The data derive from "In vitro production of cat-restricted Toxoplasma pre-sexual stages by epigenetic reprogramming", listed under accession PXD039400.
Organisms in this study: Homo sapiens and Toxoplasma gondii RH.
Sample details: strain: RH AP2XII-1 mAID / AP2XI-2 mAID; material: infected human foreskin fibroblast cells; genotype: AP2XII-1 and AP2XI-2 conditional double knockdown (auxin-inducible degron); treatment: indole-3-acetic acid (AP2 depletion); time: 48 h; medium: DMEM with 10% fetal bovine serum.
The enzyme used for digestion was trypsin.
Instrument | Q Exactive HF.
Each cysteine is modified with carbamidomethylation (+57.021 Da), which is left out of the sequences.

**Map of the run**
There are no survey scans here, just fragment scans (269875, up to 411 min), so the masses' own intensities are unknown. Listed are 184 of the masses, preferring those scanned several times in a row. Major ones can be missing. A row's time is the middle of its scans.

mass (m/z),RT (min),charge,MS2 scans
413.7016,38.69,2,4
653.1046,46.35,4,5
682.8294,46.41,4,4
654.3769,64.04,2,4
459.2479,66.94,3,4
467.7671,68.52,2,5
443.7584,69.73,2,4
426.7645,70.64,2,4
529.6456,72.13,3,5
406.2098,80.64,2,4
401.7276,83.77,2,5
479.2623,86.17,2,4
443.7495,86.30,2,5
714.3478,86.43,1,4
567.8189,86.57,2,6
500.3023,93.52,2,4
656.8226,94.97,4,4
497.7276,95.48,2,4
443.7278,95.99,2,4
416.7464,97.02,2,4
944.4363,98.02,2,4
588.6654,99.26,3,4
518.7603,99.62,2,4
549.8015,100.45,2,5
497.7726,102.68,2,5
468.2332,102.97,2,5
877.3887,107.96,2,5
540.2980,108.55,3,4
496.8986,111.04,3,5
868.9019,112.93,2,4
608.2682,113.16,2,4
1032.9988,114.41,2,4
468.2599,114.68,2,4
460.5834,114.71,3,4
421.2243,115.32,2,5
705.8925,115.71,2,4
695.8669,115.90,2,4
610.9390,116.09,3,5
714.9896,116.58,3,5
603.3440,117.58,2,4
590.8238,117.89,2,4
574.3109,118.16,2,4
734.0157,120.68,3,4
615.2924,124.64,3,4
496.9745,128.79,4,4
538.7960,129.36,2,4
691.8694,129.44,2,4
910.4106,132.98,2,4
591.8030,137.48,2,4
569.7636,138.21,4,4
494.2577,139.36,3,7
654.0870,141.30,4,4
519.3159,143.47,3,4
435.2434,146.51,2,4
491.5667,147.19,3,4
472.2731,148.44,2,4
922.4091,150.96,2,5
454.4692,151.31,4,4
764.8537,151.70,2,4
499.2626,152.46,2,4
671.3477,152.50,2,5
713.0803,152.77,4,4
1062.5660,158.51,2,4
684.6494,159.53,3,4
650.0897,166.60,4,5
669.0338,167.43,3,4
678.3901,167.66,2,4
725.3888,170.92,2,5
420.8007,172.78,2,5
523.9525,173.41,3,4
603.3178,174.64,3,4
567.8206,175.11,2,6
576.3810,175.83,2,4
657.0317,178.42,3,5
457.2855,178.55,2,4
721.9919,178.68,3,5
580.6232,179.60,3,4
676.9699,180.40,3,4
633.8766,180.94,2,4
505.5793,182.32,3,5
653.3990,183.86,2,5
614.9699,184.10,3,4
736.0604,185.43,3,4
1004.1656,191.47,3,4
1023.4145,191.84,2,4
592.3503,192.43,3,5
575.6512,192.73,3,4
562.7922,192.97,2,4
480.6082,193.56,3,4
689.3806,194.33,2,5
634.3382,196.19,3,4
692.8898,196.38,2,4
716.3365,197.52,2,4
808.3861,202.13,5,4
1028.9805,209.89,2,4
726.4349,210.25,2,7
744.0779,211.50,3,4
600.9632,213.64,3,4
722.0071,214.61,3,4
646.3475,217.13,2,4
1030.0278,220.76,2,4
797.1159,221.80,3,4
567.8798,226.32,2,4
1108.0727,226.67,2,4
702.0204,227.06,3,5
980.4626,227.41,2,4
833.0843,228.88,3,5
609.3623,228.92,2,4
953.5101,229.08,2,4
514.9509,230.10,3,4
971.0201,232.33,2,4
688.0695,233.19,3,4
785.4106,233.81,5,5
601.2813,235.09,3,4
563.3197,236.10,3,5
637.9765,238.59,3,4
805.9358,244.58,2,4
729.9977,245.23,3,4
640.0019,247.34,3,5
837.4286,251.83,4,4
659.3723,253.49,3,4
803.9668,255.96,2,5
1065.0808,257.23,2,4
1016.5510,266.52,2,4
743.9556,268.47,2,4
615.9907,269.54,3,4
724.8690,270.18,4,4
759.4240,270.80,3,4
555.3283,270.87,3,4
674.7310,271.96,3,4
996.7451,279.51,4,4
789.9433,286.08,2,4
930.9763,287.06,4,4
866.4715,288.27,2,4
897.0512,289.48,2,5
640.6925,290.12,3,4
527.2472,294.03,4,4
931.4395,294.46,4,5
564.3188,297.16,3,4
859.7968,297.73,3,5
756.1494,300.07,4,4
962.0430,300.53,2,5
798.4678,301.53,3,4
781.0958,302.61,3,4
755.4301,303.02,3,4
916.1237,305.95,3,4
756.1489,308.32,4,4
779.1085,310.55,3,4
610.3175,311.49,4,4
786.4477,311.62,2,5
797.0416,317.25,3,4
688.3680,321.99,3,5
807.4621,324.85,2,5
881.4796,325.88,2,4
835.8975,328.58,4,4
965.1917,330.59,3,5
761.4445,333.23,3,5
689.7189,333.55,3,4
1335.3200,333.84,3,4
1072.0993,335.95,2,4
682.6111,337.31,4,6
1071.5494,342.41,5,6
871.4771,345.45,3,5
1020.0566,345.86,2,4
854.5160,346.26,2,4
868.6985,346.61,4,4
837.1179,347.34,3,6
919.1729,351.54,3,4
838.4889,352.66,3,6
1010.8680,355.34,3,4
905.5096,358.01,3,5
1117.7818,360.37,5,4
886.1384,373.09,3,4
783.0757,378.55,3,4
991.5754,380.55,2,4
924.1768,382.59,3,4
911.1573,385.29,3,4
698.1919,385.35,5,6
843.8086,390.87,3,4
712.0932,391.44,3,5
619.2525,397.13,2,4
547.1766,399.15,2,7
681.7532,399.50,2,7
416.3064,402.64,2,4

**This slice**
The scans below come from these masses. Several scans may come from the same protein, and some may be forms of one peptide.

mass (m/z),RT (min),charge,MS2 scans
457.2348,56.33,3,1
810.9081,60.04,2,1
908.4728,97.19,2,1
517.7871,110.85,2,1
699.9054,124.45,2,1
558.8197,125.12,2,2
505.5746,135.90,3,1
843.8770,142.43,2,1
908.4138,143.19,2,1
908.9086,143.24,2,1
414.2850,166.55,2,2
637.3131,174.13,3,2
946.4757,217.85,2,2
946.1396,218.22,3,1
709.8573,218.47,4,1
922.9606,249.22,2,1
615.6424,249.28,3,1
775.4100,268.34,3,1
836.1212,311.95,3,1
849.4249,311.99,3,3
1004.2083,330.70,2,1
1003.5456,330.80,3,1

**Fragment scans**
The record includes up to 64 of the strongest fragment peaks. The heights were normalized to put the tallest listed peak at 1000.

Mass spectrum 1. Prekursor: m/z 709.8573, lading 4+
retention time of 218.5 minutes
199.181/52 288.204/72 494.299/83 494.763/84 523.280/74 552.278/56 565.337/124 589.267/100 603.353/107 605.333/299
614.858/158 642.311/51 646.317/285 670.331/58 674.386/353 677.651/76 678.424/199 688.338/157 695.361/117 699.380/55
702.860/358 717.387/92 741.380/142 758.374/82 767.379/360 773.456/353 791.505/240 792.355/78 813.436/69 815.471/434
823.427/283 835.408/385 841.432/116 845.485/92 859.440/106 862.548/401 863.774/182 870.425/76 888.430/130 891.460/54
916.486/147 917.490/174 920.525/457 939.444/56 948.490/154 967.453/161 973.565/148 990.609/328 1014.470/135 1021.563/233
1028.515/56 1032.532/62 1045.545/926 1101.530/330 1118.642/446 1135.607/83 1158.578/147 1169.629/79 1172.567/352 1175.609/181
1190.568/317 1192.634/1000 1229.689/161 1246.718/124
Peak assignments:
494.763  y8^2
552.278  y9^2
646.317  y11^2
702.860  y12^2
758.374  y13-18^2
767.379  y13^2
823.427  b7-18
859.440  y15^2
917.490  y7
1101.530  b9-18
1172.567  b10-18
1190.568  b10
Peptide: EVVDRELYDALEISTDATQDEIRR
Reliability: 90%
Competing matches: none found
Source protein: DnaJ domain-containing protein (TGRH88_060690, A0A7J6JWJ2, Toxoplasma gondii)
Likely co-fragmented peptide: TAQQQALLASLFK/2 at m/z 709.91, with y4 494.299, y5 565.337, y6 678.424, y7 791.505, y11 1246.718

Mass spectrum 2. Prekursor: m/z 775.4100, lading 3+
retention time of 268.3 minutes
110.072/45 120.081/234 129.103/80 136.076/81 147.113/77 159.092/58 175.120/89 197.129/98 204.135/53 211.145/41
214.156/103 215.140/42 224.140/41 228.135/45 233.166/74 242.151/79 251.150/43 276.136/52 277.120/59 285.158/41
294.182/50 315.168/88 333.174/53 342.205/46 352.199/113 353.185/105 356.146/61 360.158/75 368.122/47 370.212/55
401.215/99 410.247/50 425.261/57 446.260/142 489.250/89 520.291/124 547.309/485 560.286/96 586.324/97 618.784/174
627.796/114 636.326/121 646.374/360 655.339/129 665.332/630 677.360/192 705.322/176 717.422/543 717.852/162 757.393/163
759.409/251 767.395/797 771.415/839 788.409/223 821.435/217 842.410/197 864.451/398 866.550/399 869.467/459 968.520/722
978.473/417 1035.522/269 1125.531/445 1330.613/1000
Peak assignments:
110.072  imm. H
120.081  imm. F
129.103  y1-18
147.113  y1
204.135  y2
214.156  a2
224.140  b2-18
242.151  b2
315.168  y3-18
333.174  y3
352.199  b3-18
353.185  b3-17
370.212  b3
401.215  b7-17^2
446.260  y4
547.309  y5
646.374  y6
665.332  b12-18^2
677.360  internal PLTHID
717.422  y7
1330.613  b12-17
Peptide: QLQPLTHIDADDFIAVTLEGK
Reliability: 90%
Competing matches: none found
Source protein: Putative transmembrane protein (BN1205_086190, B9QPC3, Toxoplasma gondii)

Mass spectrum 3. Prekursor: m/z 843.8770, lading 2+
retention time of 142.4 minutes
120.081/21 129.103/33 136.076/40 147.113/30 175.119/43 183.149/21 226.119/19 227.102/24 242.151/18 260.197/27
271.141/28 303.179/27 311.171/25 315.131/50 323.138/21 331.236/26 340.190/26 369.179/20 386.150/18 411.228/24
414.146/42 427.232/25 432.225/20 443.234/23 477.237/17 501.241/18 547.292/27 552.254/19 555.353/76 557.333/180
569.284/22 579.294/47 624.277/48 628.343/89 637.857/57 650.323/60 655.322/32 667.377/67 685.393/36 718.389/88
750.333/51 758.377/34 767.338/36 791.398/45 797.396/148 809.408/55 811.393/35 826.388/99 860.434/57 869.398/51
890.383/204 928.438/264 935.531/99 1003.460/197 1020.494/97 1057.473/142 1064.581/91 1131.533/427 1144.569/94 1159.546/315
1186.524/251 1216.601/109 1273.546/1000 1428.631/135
Peak assignments:
120.081  imm. F
175.119  y1
303.179  y2
315.131  b3
432.225  y3
579.294  y4
650.323  y5
797.396  y6
928.438  y7
1057.473  y8
1186.524  y9
1273.546  y10
Peptide: AENVSEEMFAFEQR
Reliability: 99%
Competing matches: none found
Source protein: DnaJ domain-containing protein (TGRH88_060690, A0A7J6JWJ2, Toxoplasma gondii)

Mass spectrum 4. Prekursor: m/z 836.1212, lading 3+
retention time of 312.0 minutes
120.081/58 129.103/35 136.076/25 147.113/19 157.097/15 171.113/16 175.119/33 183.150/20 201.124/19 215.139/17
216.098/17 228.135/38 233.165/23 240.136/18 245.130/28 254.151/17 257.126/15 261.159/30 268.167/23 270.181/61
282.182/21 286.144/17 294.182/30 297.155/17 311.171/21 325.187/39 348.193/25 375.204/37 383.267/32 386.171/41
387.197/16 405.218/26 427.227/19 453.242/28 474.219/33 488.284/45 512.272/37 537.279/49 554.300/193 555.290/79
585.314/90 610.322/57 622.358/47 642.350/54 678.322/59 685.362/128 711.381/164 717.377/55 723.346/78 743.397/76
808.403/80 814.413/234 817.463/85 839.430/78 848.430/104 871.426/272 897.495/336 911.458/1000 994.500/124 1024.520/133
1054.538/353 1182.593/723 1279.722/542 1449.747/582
Peak assignments:
120.081  imm. F
129.103  a2
147.113  y1
157.097  b2
216.098  internal GAS
228.135  b3
268.167  internal PAV
282.182  internal LPA
294.182  y2
325.187  internal PAVG
348.193  internal SLF
427.227  b6
555.290  y5
711.381  y7
839.430  y8
1054.538  y10
1182.593  y12
1449.747  y15
Peptide: GVAAGAASLFVLPAVGASQQGVGGFFK
Reliability: 90%
Competing matches: none found
Source protein: DnaJ domain-containing protein (TGRH88_060690, A0A7J6JWJ2, Toxoplasma gondii)

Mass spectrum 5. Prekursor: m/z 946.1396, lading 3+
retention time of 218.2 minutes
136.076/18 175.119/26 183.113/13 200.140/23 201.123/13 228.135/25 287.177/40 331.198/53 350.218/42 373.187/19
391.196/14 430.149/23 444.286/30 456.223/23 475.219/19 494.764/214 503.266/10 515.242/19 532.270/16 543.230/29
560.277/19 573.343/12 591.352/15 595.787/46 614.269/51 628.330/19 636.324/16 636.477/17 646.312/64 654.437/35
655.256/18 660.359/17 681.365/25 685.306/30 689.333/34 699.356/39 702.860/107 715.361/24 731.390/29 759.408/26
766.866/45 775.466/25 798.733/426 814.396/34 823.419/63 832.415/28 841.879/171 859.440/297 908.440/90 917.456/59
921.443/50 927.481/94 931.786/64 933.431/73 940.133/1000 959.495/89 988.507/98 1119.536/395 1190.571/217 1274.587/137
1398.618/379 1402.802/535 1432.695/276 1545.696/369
Same neutral mass as scan 1, in a different charge state and at about the same time. Recurring here: scan 1's b10, y8^2, y11^2, y12^2 and y15^2.
Peak assignments:
136.076  imm. Y
175.119  y1
201.123  a2
287.177  y4^2
494.764  y8^2
560.277  b9^2
573.343  y4
595.787  b10^2
646.312  y11^2
702.860  y12^2
823.419  b7-18
859.440  y15^2
908.440  y16-17^2
940.133  parent-18^3
988.507  y8
1119.536  b9
1190.571  b10
1274.587  y11-17
1432.695  b12
Peptide: EVVDRELYDALEISTDATQDEIRR
Reliability: 90%
Competing matches: none found
Source protein: DnaJ domain-containing protein (TGRH88_060690, A0A7J6JWJ2, Toxoplasma gondii)

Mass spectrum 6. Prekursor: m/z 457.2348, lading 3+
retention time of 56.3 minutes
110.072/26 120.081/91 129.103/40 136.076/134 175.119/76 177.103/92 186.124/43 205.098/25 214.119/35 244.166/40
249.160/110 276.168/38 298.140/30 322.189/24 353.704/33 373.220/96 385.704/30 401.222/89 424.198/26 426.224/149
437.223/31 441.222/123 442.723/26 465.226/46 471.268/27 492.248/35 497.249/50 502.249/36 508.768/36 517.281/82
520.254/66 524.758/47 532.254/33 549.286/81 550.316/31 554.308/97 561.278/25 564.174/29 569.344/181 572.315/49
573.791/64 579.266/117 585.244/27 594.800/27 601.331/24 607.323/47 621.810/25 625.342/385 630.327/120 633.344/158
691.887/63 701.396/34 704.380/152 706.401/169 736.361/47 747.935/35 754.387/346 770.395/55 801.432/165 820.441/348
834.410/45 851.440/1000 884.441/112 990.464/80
Peak assignments:
110.072  imm. H
120.081  imm. F
175.119  y1
177.103  a2
186.124  internal VN-28
205.098  b2
214.119  internal VN
276.168  a3
298.140  internal PEA
322.189  internal AIH
424.198  y3-17
426.224  y7^2
441.222  y3
554.308  y4
625.342  y5
754.387  y6
834.410  y7-17
851.440  y7
Peptide: GFVNTPEAIHER
Reliability: 99%
Competing matches: none found
Source protein: DnaJ domain-containing protein (TGRH88_060690, A0A7J6JWJ2, Toxoplasma gondii)

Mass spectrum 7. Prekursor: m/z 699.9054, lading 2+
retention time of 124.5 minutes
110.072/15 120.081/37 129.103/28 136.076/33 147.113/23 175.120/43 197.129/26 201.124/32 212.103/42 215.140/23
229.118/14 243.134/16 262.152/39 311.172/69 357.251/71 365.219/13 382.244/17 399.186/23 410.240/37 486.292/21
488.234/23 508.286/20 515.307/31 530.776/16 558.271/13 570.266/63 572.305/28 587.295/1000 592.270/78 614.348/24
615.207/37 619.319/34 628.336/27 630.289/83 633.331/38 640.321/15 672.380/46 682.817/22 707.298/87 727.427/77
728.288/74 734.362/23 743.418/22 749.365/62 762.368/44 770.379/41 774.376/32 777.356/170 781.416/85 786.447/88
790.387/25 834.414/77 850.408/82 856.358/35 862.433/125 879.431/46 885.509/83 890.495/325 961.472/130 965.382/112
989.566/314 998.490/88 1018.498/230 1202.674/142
Peak assignments:
129.103  y1-18
136.076  imm. Y
147.113  y1
197.129  b2
311.172  b3
357.251  y3
382.244  a4
410.240  b4
486.292  y4
614.348  y5
672.380  b6
727.427  y6
890.495  y7
989.566  y8
1202.674  y10
Peptide: VPNVVYLQEPLK
Reliability: 99%
Competing matches: none found
Source protein: Putative transmembrane protein (BN1205_086190, B9QPC3, Toxoplasma gondii)

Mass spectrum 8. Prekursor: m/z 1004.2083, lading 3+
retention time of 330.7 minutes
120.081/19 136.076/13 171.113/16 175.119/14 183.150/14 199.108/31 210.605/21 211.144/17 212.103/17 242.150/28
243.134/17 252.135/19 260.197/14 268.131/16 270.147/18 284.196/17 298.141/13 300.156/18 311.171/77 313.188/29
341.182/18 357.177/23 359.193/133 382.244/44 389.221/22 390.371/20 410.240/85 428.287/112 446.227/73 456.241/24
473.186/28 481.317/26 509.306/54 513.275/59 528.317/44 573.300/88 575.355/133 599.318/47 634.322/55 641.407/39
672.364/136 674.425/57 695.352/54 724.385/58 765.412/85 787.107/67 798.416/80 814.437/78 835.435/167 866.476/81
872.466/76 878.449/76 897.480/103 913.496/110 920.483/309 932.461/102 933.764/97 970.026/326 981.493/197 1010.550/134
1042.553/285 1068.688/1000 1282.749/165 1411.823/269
Peak assignments:
136.076  imm. Y
252.135  internal PTA-18
270.147  internal PTA
284.196  internal AVL
311.171  b3
313.188  internal NVV
341.182  y4-18
357.177  internal SPTA
359.193  y4
382.244  a4
410.240  b4
446.227  y5
509.306  b5
573.300  internal PNVVY
672.364  b6
835.435  b14^2
913.496  b8
920.483  b16^2
970.026  b17^2
1042.553  b9
Peptide: VPNVVYLQEPLKECVAVLQ(deam)AALQSPTAA as its M+1 isotope
Reliability: 30%
Competing matches: VPNVVYLQEPLKECVAVLQAALQ(deam)SPTAA as its M+1 isotope, 30%; VPNVVYLQEPLKECVAVLQAALQSPTAA as its M+2 isotope, 25%
Source protein: Putative transmembrane protein (BN1205_086190, B9QPC3, Toxoplasma gondii)

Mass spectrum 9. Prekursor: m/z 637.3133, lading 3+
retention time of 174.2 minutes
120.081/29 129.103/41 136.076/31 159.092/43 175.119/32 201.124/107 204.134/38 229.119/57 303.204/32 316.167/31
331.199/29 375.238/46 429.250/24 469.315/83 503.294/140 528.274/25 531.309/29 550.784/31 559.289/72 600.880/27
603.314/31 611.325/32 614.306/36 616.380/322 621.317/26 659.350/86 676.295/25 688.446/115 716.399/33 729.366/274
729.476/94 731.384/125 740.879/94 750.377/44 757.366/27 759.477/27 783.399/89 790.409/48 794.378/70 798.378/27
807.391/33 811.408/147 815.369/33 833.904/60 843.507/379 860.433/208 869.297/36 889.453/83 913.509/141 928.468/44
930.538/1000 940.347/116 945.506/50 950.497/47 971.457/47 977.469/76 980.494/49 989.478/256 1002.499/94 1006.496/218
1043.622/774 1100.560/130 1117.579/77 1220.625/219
Peak assignments:
129.103  y1-18
136.076  imm. Y
159.092  imm. W
204.134  y2
303.204  y3
531.309  y5
550.784  y10-17^2
559.289  y10^2
659.350  y12^2
731.384  y7
740.879  y13^2
833.904  y14^2
860.433  y8
971.457  y9-18
989.478  y9
1100.560  y10-17
1117.579  y10
Peptide: ENWYSLKEEAEEVVGK
Reliability: 99%
Competing matches: none found
Source protein: DnaJ domain-containing protein (TGRH88_060690, A0A7J6JWJ2, Toxoplasma gondii)
Likely co-fragmented peptide: EVLSNLLQTVR/2 at m/z 636.37, with y1 175.119, b2 229.119, y4 503.294, y5 616.380, y7 843.507, y8 930.538, y9 1043.622

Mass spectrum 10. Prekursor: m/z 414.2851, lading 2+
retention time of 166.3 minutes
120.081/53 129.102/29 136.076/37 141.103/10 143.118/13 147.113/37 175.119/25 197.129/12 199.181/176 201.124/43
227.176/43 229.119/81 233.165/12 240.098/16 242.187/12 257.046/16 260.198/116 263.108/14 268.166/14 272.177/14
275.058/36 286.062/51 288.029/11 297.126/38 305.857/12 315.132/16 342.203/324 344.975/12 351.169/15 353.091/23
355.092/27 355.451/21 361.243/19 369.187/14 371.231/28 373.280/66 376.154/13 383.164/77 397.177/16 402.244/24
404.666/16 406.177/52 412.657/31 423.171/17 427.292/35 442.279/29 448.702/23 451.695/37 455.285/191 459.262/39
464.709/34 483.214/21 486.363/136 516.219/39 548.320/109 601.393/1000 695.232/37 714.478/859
Peak assignments:
129.102  y1-18
147.113  y1
199.181  a2
201.124  internal LD-28
227.176  b2
229.119  internal LD
242.187  y2-18
260.198  y2
342.203  b3
373.280  y3
427.292  a4
455.285  b4
486.363  y4
601.393  y5
714.478  y6
Peptide: ILDILLK
Reliability: 45%
Competing matches: LLDLLIK, 45%
Source protein: Calcium-binding protein 39 (CAB39, Q9Y376, Homo sapiens) (or a close relative)

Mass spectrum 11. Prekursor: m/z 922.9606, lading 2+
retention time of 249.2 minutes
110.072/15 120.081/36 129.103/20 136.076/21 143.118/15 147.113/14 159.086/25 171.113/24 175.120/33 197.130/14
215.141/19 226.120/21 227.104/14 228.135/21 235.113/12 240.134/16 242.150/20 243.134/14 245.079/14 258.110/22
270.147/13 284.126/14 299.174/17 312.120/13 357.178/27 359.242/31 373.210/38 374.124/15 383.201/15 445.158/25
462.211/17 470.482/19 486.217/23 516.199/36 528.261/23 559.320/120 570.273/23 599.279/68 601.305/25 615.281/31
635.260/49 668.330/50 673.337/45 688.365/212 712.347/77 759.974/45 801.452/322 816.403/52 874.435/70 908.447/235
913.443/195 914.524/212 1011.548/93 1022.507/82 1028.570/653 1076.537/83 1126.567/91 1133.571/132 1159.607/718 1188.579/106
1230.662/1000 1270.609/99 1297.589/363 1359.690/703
Peak assignments:
143.118  a2
171.113  b2
175.120  y1
215.141  internal IE-28
228.135  internal NL
242.150  b3
243.134  internal IE
245.079  internal DE
258.110  internal AAD
357.178  b4
359.242  y3
445.158  internal ADEE
486.217  b5
559.320  y5
688.365  y6
801.452  y7
914.524  y8
1011.548  y9-17
1028.570  y9
1159.607  y10
1230.662  y11
1359.690  y12
Peptide: VAADEEAMNLIEAEIAR
Reliability: 99%
Competing matches: none found
Source protein: Transmembrane protein (TGRH88_009490, A0A7J6KED4, Toxoplasma gondii)

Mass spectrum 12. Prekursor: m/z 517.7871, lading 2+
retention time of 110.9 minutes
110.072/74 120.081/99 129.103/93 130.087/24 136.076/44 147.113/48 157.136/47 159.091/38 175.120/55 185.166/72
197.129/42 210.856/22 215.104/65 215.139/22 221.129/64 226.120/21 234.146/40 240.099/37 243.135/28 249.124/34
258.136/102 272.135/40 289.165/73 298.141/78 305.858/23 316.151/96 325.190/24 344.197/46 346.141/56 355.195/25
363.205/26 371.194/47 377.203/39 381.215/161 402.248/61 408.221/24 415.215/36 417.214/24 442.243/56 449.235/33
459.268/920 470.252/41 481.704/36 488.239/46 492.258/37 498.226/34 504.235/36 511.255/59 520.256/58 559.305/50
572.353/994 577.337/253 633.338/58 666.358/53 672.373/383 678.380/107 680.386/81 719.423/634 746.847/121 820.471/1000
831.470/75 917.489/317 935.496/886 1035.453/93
Peak assignments:
120.081  imm. F
175.120  y1
215.104  b2
221.129  internal TF-28
249.124  internal TF
272.135  y3-17
289.165  y3
298.141  b3-18
316.151  b3
402.248  y4
442.243  y5-17
459.268  y5
572.353  y6
719.423  y7
820.471  y8
917.489  y9-18
935.496  y9
Peptide: VDTFLGLGGR
Reliability: 99%
Competing matches: none found
Source protein: DnaJ domain-containing protein (TGRH88_060690, A0A7J6JWJ2, Toxoplasma gondii)

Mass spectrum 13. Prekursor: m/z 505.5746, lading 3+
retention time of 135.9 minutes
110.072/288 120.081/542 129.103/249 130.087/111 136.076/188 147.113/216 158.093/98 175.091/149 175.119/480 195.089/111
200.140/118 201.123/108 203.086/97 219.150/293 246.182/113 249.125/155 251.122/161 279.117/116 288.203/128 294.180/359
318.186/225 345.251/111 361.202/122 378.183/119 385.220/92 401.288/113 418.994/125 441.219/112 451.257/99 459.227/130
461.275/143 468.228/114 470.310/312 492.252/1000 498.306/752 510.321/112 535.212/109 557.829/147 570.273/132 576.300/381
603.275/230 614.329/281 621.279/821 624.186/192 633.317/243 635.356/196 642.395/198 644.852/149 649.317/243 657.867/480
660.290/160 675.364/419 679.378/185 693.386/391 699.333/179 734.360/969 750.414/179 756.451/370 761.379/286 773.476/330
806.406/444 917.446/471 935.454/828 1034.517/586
Peak assignments:
120.081  imm. F
129.103  y1-18
130.087  y1-17
147.113  y1
175.091  a2
200.140  y2-18
201.123  y2-17
203.086  b2
378.183  internal MFV
459.227  y8-18^2
461.275  y4
468.228  y8^2
576.300  y5
675.364  y6
806.406  y7
917.446  y8-18
935.454  y8
1034.517  y9
Peptide: MAMFVEMVDKDAK
Reliability: 99%
Competing matches: none found
Source protein: DnaJ domain-containing protein (TGRH88_060690, A0A7J6JWJ2, Toxoplasma gondii)

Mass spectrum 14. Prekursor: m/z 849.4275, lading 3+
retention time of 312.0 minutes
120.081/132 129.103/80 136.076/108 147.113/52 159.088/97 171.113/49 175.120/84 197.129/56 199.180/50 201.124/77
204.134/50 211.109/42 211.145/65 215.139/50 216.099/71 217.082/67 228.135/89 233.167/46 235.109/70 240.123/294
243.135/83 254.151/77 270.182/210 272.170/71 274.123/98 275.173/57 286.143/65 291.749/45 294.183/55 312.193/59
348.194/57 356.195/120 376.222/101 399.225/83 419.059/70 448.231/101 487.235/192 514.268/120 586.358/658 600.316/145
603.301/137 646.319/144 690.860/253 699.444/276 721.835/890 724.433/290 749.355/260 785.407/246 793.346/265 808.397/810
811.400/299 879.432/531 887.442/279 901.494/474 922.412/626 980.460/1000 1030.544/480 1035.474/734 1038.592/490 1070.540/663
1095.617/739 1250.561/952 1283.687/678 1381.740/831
Peak assignments:
129.103  y1-18
147.113  y1
204.134  y2
211.109  b2-17
228.135  b2
275.173  y3
286.143  internal IDG
356.195  b3
399.225  internal IDGL
487.235  b4
514.268  y5-17
600.316  b5
646.319  y6
785.407  b7
793.346  y7
922.412  y8
1035.474  y9
1070.540  b10
1250.561  y11
Peptide: VQQMIGQIDGLISQLEM(ox)DQQAGK
Reliability: 99%
Competing matches: none found
Source protein: Mitochondrial proton/calcium exchanger protein (LETM1, O95202, Homo sapiens)
Likely co-fragmented peptide: DEVSNTEWSLELLESDLPLTQK/3 at m/z 849.42, with y3 376.222, y5 586.358, y6 699.444, y9 1030.544

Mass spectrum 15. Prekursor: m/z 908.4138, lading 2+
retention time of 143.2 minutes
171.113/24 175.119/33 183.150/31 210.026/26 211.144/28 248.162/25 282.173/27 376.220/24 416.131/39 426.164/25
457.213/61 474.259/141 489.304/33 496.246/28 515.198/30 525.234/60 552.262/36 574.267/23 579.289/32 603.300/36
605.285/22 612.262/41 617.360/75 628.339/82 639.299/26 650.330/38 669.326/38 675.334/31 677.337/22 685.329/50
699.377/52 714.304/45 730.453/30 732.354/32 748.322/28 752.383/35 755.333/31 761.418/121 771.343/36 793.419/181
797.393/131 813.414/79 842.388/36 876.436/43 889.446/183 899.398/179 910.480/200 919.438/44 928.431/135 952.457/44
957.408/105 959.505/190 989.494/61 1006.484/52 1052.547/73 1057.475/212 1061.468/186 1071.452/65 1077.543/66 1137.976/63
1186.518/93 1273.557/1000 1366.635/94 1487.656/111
Peak assignments:
175.119  y1
426.164  b4-17
525.234  b5-17
579.289  y4
612.262  b6-17
650.330  y5
797.393  y6
899.398  parent-17^2
928.431  y7
1057.475  y8
1186.518  y9
1273.557  y10
Peptide: QAENVSEEMFAFEQR as its M+1 isotope
Reliability: 95%
Competing matches: none found
Source protein: DnaJ domain-containing protein (TGRH88_060690, A0A7J6JWJ2, Toxoplasma gondii)

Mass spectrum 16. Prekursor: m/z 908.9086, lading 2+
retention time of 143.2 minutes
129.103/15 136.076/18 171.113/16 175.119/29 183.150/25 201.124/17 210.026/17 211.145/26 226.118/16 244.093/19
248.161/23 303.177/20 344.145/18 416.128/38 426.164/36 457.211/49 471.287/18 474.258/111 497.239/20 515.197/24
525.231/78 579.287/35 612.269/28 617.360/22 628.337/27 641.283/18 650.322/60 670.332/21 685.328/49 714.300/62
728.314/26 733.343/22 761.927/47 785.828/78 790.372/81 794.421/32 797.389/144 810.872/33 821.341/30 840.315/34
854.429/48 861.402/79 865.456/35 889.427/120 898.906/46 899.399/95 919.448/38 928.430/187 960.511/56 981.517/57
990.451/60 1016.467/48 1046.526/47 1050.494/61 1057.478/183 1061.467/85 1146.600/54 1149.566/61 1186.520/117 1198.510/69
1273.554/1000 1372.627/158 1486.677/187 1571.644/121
Peak assignments:
175.119  y1
244.093  internal EN
303.177  y2
426.164  b4-17
525.231  b5-17
579.287  y4
612.269  b6-17
650.322  y5
797.389  y6
898.906  parent-18^2
899.399  parent-17^2
928.430  y7
1057.478  y8
1186.520  y9
1273.554  y10
1372.627  y11
1486.677  y12
Peptide: QAENVSEEMFAFEQR as its M+2 isotope
Reliability: 95%
Competing matches: Q(deam)AENVSEEMFAFEQR as its M+1 isotope, 5%
Source protein: DnaJ domain-containing protein (TGRH88_060690, A0A7J6JWJ2, Toxoplasma gondii)

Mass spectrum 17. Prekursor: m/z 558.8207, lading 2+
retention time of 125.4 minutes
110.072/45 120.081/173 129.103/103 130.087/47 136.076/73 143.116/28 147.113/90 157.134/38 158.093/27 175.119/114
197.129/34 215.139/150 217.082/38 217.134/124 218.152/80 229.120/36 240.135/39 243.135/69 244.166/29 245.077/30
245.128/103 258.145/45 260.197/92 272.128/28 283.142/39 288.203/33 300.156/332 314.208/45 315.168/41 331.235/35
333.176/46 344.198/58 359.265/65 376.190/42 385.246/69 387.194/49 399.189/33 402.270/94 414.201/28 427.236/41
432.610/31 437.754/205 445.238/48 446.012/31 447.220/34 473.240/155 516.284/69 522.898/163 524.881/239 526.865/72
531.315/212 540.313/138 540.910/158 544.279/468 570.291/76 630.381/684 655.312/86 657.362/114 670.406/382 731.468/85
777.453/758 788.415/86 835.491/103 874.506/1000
Peak assignments:
120.081  imm. F
129.103  y1-18
130.087  y1-17
147.113  y1
215.139  a2
217.134  internal PF-28
218.152  y2
229.120  internal VE
243.135  b2
245.128  internal PF
300.156  internal VEA
314.208  y3-17
331.235  y3
344.198  internal PFV
376.190  internal FVE
385.246  y4-17
402.270  y4
437.754  y8^2
473.240  internal EPFV
531.315  y5
544.279  internal PFVEA
630.381  y6
657.362  internal PFVEAI
777.453  y7
874.506  y8
Peptide: IEPFVEAIAK
Reliability: 99%
Competing matches: none found
Source protein: DnaJ domain-containing protein (TGRH88_060690, A0A7J6JWJ2, Toxoplasma gondii)

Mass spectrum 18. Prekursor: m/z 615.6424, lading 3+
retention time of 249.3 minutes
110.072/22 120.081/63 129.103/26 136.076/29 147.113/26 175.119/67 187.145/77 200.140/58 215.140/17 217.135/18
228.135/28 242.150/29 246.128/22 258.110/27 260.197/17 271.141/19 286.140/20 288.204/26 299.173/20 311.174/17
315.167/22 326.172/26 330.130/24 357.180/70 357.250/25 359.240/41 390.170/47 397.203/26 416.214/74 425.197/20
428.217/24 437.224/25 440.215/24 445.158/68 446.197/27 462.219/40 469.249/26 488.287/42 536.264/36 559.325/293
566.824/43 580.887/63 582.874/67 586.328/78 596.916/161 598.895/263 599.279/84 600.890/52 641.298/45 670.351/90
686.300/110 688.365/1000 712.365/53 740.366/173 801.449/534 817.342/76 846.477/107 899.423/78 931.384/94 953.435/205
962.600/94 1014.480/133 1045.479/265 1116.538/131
The same neutral mass as scan 11, in a different charge state and at about the same time. Shared peaks include scan 11's b3, b4, y1, y3, y5, y6 and y7.
Peak assignments:
175.119  y1
242.150  b3
258.110  internal AAD
330.130  internal EEA
357.180  b4
359.240  y3
445.158  internal ADEE
488.287  y4
559.325  y5
670.351  y6-18
686.300  b7
688.365  y6
801.449  y7
817.342  b8
931.384  b9
Peptide: VAADEEAMNLIEAEIAR
Reliability: 99%
Competing matches: none found
Source protein: Transmembrane protein (TGRH88_009490, A0A7J6KED4, Toxoplasma gondii)
Likely co-fragmented peptide: NLAGEVAAAFADIHGEEK/3 at m/z 614.64, with y1 147.113, b2 228.135, b3 299.173, y4 462.219, y5 599.279, y6 712.365, y10 1116.538

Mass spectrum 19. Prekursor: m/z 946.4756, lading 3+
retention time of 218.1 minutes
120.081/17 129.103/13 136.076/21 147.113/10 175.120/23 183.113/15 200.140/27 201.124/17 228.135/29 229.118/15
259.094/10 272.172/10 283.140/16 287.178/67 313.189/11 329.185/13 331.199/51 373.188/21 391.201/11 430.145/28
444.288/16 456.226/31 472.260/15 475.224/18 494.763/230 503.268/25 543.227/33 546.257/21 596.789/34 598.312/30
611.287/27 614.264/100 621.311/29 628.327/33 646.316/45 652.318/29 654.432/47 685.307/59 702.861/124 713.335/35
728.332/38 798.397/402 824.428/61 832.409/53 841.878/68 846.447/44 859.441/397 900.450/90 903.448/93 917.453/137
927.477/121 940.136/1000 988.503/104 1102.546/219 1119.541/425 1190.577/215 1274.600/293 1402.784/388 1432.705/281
Peak assignments:
136.076  imm. Y
175.120  y1
201.124  a2
229.118  b2
287.178  y4^2
494.763  y8^2
646.316  y11^2
652.318  b11^2
702.861  y12^2
824.428  b7-17
859.441  y15^2
900.450  y7-17
940.136  parent-18^3
988.503  y8
1119.541  b9
1190.577  b10
1274.600  y11-17
1432.705  b12
Peptide: EVVDRELYDALEISTDATQDEIRR as its M+1 isotope
Reliability: 90%
Competing matches: none found
Source protein: DnaJ domain-containing protein (TGRH88_060690, A0A7J6JWJ2, Toxoplasma gondii)

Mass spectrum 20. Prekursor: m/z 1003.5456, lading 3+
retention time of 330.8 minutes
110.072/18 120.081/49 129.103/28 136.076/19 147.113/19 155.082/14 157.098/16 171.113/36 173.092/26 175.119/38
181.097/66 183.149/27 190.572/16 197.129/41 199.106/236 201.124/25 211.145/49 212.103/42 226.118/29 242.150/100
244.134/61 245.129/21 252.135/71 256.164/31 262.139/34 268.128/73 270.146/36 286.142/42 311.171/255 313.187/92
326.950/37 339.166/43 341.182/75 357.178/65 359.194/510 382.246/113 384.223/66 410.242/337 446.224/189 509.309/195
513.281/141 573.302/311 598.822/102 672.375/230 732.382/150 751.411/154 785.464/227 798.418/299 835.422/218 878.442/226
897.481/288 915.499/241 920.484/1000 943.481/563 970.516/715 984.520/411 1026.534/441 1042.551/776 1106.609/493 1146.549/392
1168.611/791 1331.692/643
Compared with scan 7, this peptide measures about 1609.82 Da heavier. Recurring here: scan 7's b2, b3, b4 and b6.
Peak assignments:
136.076  imm. Y
197.129  b2
252.135  internal PTA-18
256.164  internal AAL
262.139  y3
268.128  internal SPT-18
270.146  internal PTA
286.142  internal SPT
311.171  b3
313.187  internal NVV
341.182  y4-18
357.178  internal SPTA
359.194  y4
382.246  a4
384.223  internal LQAA
410.242  b4
446.224  y5
509.309  b5
573.302  internal PNVVY
672.375  b6
785.464  b7
835.422  b14^2
920.484  b16^2
970.516  y27^3
1042.551  b9
Peptide: VPNVVYLQEPLKECVAVLQAALQSPTAA
Reliability: 90%
Competing matches: none found
Source protein: Putative transmembrane protein (BN1205_086190, B9QPC3, Toxoplasma gondii)

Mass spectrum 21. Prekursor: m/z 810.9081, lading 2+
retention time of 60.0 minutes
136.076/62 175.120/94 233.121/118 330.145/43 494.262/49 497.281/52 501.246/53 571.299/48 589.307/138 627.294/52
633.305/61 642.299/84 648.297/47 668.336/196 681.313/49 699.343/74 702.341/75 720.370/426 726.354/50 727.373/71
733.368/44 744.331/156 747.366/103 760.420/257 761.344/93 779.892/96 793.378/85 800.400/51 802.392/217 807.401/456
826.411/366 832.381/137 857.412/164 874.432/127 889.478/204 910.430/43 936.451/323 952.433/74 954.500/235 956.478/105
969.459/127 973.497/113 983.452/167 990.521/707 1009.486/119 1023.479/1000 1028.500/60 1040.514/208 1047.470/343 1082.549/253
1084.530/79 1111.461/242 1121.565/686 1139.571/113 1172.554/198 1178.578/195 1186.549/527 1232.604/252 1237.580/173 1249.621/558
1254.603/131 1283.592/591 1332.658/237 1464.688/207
Peak assignments:
136.076  imm. Y
175.120  y1
571.299  y4-18
589.307  y4
648.297  b6
668.336  y11^2
744.331  y6-17
747.366  b7
761.344  y6
802.392  parent-17^2
857.412  y7-17
874.432  y7
956.478  y8-17
973.497  y8
1084.530  y9-17
1464.688  y12
Peptide: VGEAYQVLGDEERR
Reliability: 99%
Competing matches: none found
Source protein: DnaJ domain-containing protein (TGRH88_060690, A0A7J6JWJ2, Toxoplasma gondii)
Likely co-fragmented peptide: YSSPYSESPGIYDR/2 at m/z 810.87, with y6 720.370, y7 807.401, y9 1023.479, y11 1283.592

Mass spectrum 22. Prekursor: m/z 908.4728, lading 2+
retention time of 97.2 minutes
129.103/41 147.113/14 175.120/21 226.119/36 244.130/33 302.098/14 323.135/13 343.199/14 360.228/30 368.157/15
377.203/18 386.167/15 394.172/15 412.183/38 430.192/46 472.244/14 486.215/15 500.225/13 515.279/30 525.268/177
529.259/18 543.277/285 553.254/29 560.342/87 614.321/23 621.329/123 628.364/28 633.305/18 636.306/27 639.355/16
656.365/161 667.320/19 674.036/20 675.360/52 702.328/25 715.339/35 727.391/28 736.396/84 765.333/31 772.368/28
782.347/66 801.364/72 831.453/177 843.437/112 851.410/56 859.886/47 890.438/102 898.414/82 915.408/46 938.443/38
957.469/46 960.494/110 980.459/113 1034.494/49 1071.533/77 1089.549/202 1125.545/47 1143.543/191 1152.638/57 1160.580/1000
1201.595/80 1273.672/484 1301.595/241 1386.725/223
Peak assignments:
129.103  y1-18
147.113  y1
244.130  internal DK
302.098  b3
343.199  y3-17
360.228  y3
412.183  b4-18
430.192  b4
472.244  y9-17^2
515.279  a5
525.268  b5-18
543.277  b5
560.342  y5
628.364  a6
656.365  b6
675.360  y6
727.391  b7
831.453  y8
960.494  y9
1071.533  y10-18
1089.549  y10
1143.543  y11-17
1160.580  y11
1273.672  y12
1386.725  y13
Peptide: ADDKLIAEEGVDSLNVK
Reliability: 99%
Competing matches: none found
Source protein: Mitochondrial proton/calcium exchanger protein (LETM1, O95202, Homo sapiens)

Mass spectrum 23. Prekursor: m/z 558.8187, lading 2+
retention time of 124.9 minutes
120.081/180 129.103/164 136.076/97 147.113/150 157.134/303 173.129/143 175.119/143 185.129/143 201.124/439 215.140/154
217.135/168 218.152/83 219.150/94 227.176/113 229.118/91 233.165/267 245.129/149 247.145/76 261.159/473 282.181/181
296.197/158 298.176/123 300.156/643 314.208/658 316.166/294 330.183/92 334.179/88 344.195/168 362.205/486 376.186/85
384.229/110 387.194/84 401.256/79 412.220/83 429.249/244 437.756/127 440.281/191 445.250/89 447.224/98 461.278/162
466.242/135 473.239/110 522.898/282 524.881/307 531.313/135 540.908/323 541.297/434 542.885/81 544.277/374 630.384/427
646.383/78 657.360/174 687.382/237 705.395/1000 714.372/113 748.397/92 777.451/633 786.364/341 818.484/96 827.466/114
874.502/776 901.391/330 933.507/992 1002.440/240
Same precursor as scan 17. Recurring here: scan 17's y1, y2, y5, y6, y7, y8 and y8^2.
Peak assignments:
120.081  imm. F
129.103  y1-18
147.113  y1
201.124  y2-17
215.140  a2
218.152  y2
300.156  internal VEA
314.208  y3-17
344.195  internal PFV
376.186  internal FVE
437.756  y8^2
447.224  internal FVEA
473.239  internal EPFV
531.313  y5
544.277  internal PFVEA
630.384  y6
657.360  internal PFVEAI
777.451  y7
874.502  y8
Peptide: IEPFVEAIAK
Reliability: 99%
Competing matches: none found
Source protein: DnaJ domain-containing protein (TGRH88_060690, A0A7J6JWJ2, Toxoplasma gondii)

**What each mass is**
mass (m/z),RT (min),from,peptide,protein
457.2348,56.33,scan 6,GFVNTPEAIHER,DnaJ domain-containing protein (A0A7J6JWJ2)
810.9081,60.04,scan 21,VGEAYQVLGDEERR,DnaJ domain-containing protein (A0A7J6JWJ2)
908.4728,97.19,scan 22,ADDKLIAEEGVDSLNVK,LETM1
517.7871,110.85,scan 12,VDTFLGLGGR,DnaJ domain-containing protein (A0A7J6JWJ2)
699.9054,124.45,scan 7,VPNVVYLQEPLK,Putative transmembrane protein (B9QPC3)
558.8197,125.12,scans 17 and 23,IEPFVEAIAK,DnaJ domain-containing protein (A0A7J6JWJ2)
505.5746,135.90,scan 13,MAMFVEMVDKDAK,DnaJ domain-containing protein (A0A7J6JWJ2)
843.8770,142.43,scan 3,AENVSEEMFAFEQR,DnaJ domain-containing protein (A0A7J6JWJ2)
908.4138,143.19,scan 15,QAENVSEEMFAFEQR as its M+1 isotope,DnaJ domain-containing protein (A0A7J6JWJ2)
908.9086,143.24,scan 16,QAENVSEEMFAFEQR as its M+2 isotope,DnaJ domain-containing protein (A0A7J6JWJ2)
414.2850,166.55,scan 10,ILDILLK (I or L uncertain),CAB39 (or a close relative)
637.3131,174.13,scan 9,ENWYSLKEEAEEVVGK,DnaJ domain-containing protein (A0A7J6JWJ2)
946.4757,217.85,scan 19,EVVDRELYDALEISTDATQDEIRR as its M+1 isotope,DnaJ domain-containing protein (A0A7J6JWJ2)
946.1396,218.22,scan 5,EVVDRELYDALEISTDATQDEIRR,DnaJ domain-containing protein (A0A7J6JWJ2)
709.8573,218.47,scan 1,EVVDRELYDALEISTDATQDEIRR,DnaJ domain-containing protein (A0A7J6JWJ2)
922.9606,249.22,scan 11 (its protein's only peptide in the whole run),VAADEEAMNLIEAEIAR,Transmembrane protein (A0A7J6KED4) (rests on one peptide)
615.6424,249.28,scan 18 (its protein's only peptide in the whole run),VAADEEAMNLIEAEIAR,Transmembrane protein (A0A7J6KED4) (rests on one peptide)
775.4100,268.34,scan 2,QLQPLTHIDADDFIAVTLEGK,Putative transmembrane protein (B9QPC3)
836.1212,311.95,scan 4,GVAAGAASLFVLPAVGASQQGVGGFFK,DnaJ domain-containing protein (A0A7J6JWJ2)
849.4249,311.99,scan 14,VQQMIGQIDGLISQLEM(ox)DQQAGK,LETM1
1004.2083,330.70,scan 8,VPNVVYLQEPLKECVAVLQ(deam)AALQSPTAA as its M+1 isotope (uncertain),Putative transmembrane protein (B9QPC3)
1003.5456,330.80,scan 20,VPNVVYLQEPLKECVAVLQAALQSPTAA,Putative transmembrane protein (B9QPC3)

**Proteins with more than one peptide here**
- Scans 1, 3, 4, 5, 6, 9, 12, 13, 15, 16, 17, 19, 21 and 23: 10 peptides of DnaJ domain-containing protein (TGRH88_060690, A0A7J6JWJ2, Toxoplasma gondii). These scans cover residues 329-355, 382-393, 408-423, 448-471, 498-511, 552-579, 593-602 and 657-666 of its 877 residues.
- Scans 2, 7, 8 and 20: 3 peptides of Putative transmembrane protein (BN1205_086190, B9QPC3, Toxoplasma gondii). These scans cover residues 268-316 of its 316 residues.
- Scans 14 and 22: 2 peptides of Mitochondrial proton/calcium exchanger protein (LETM1, O95202, Homo sapiens). These scans cover residues 357-373 and 612-634 of its 739 residues.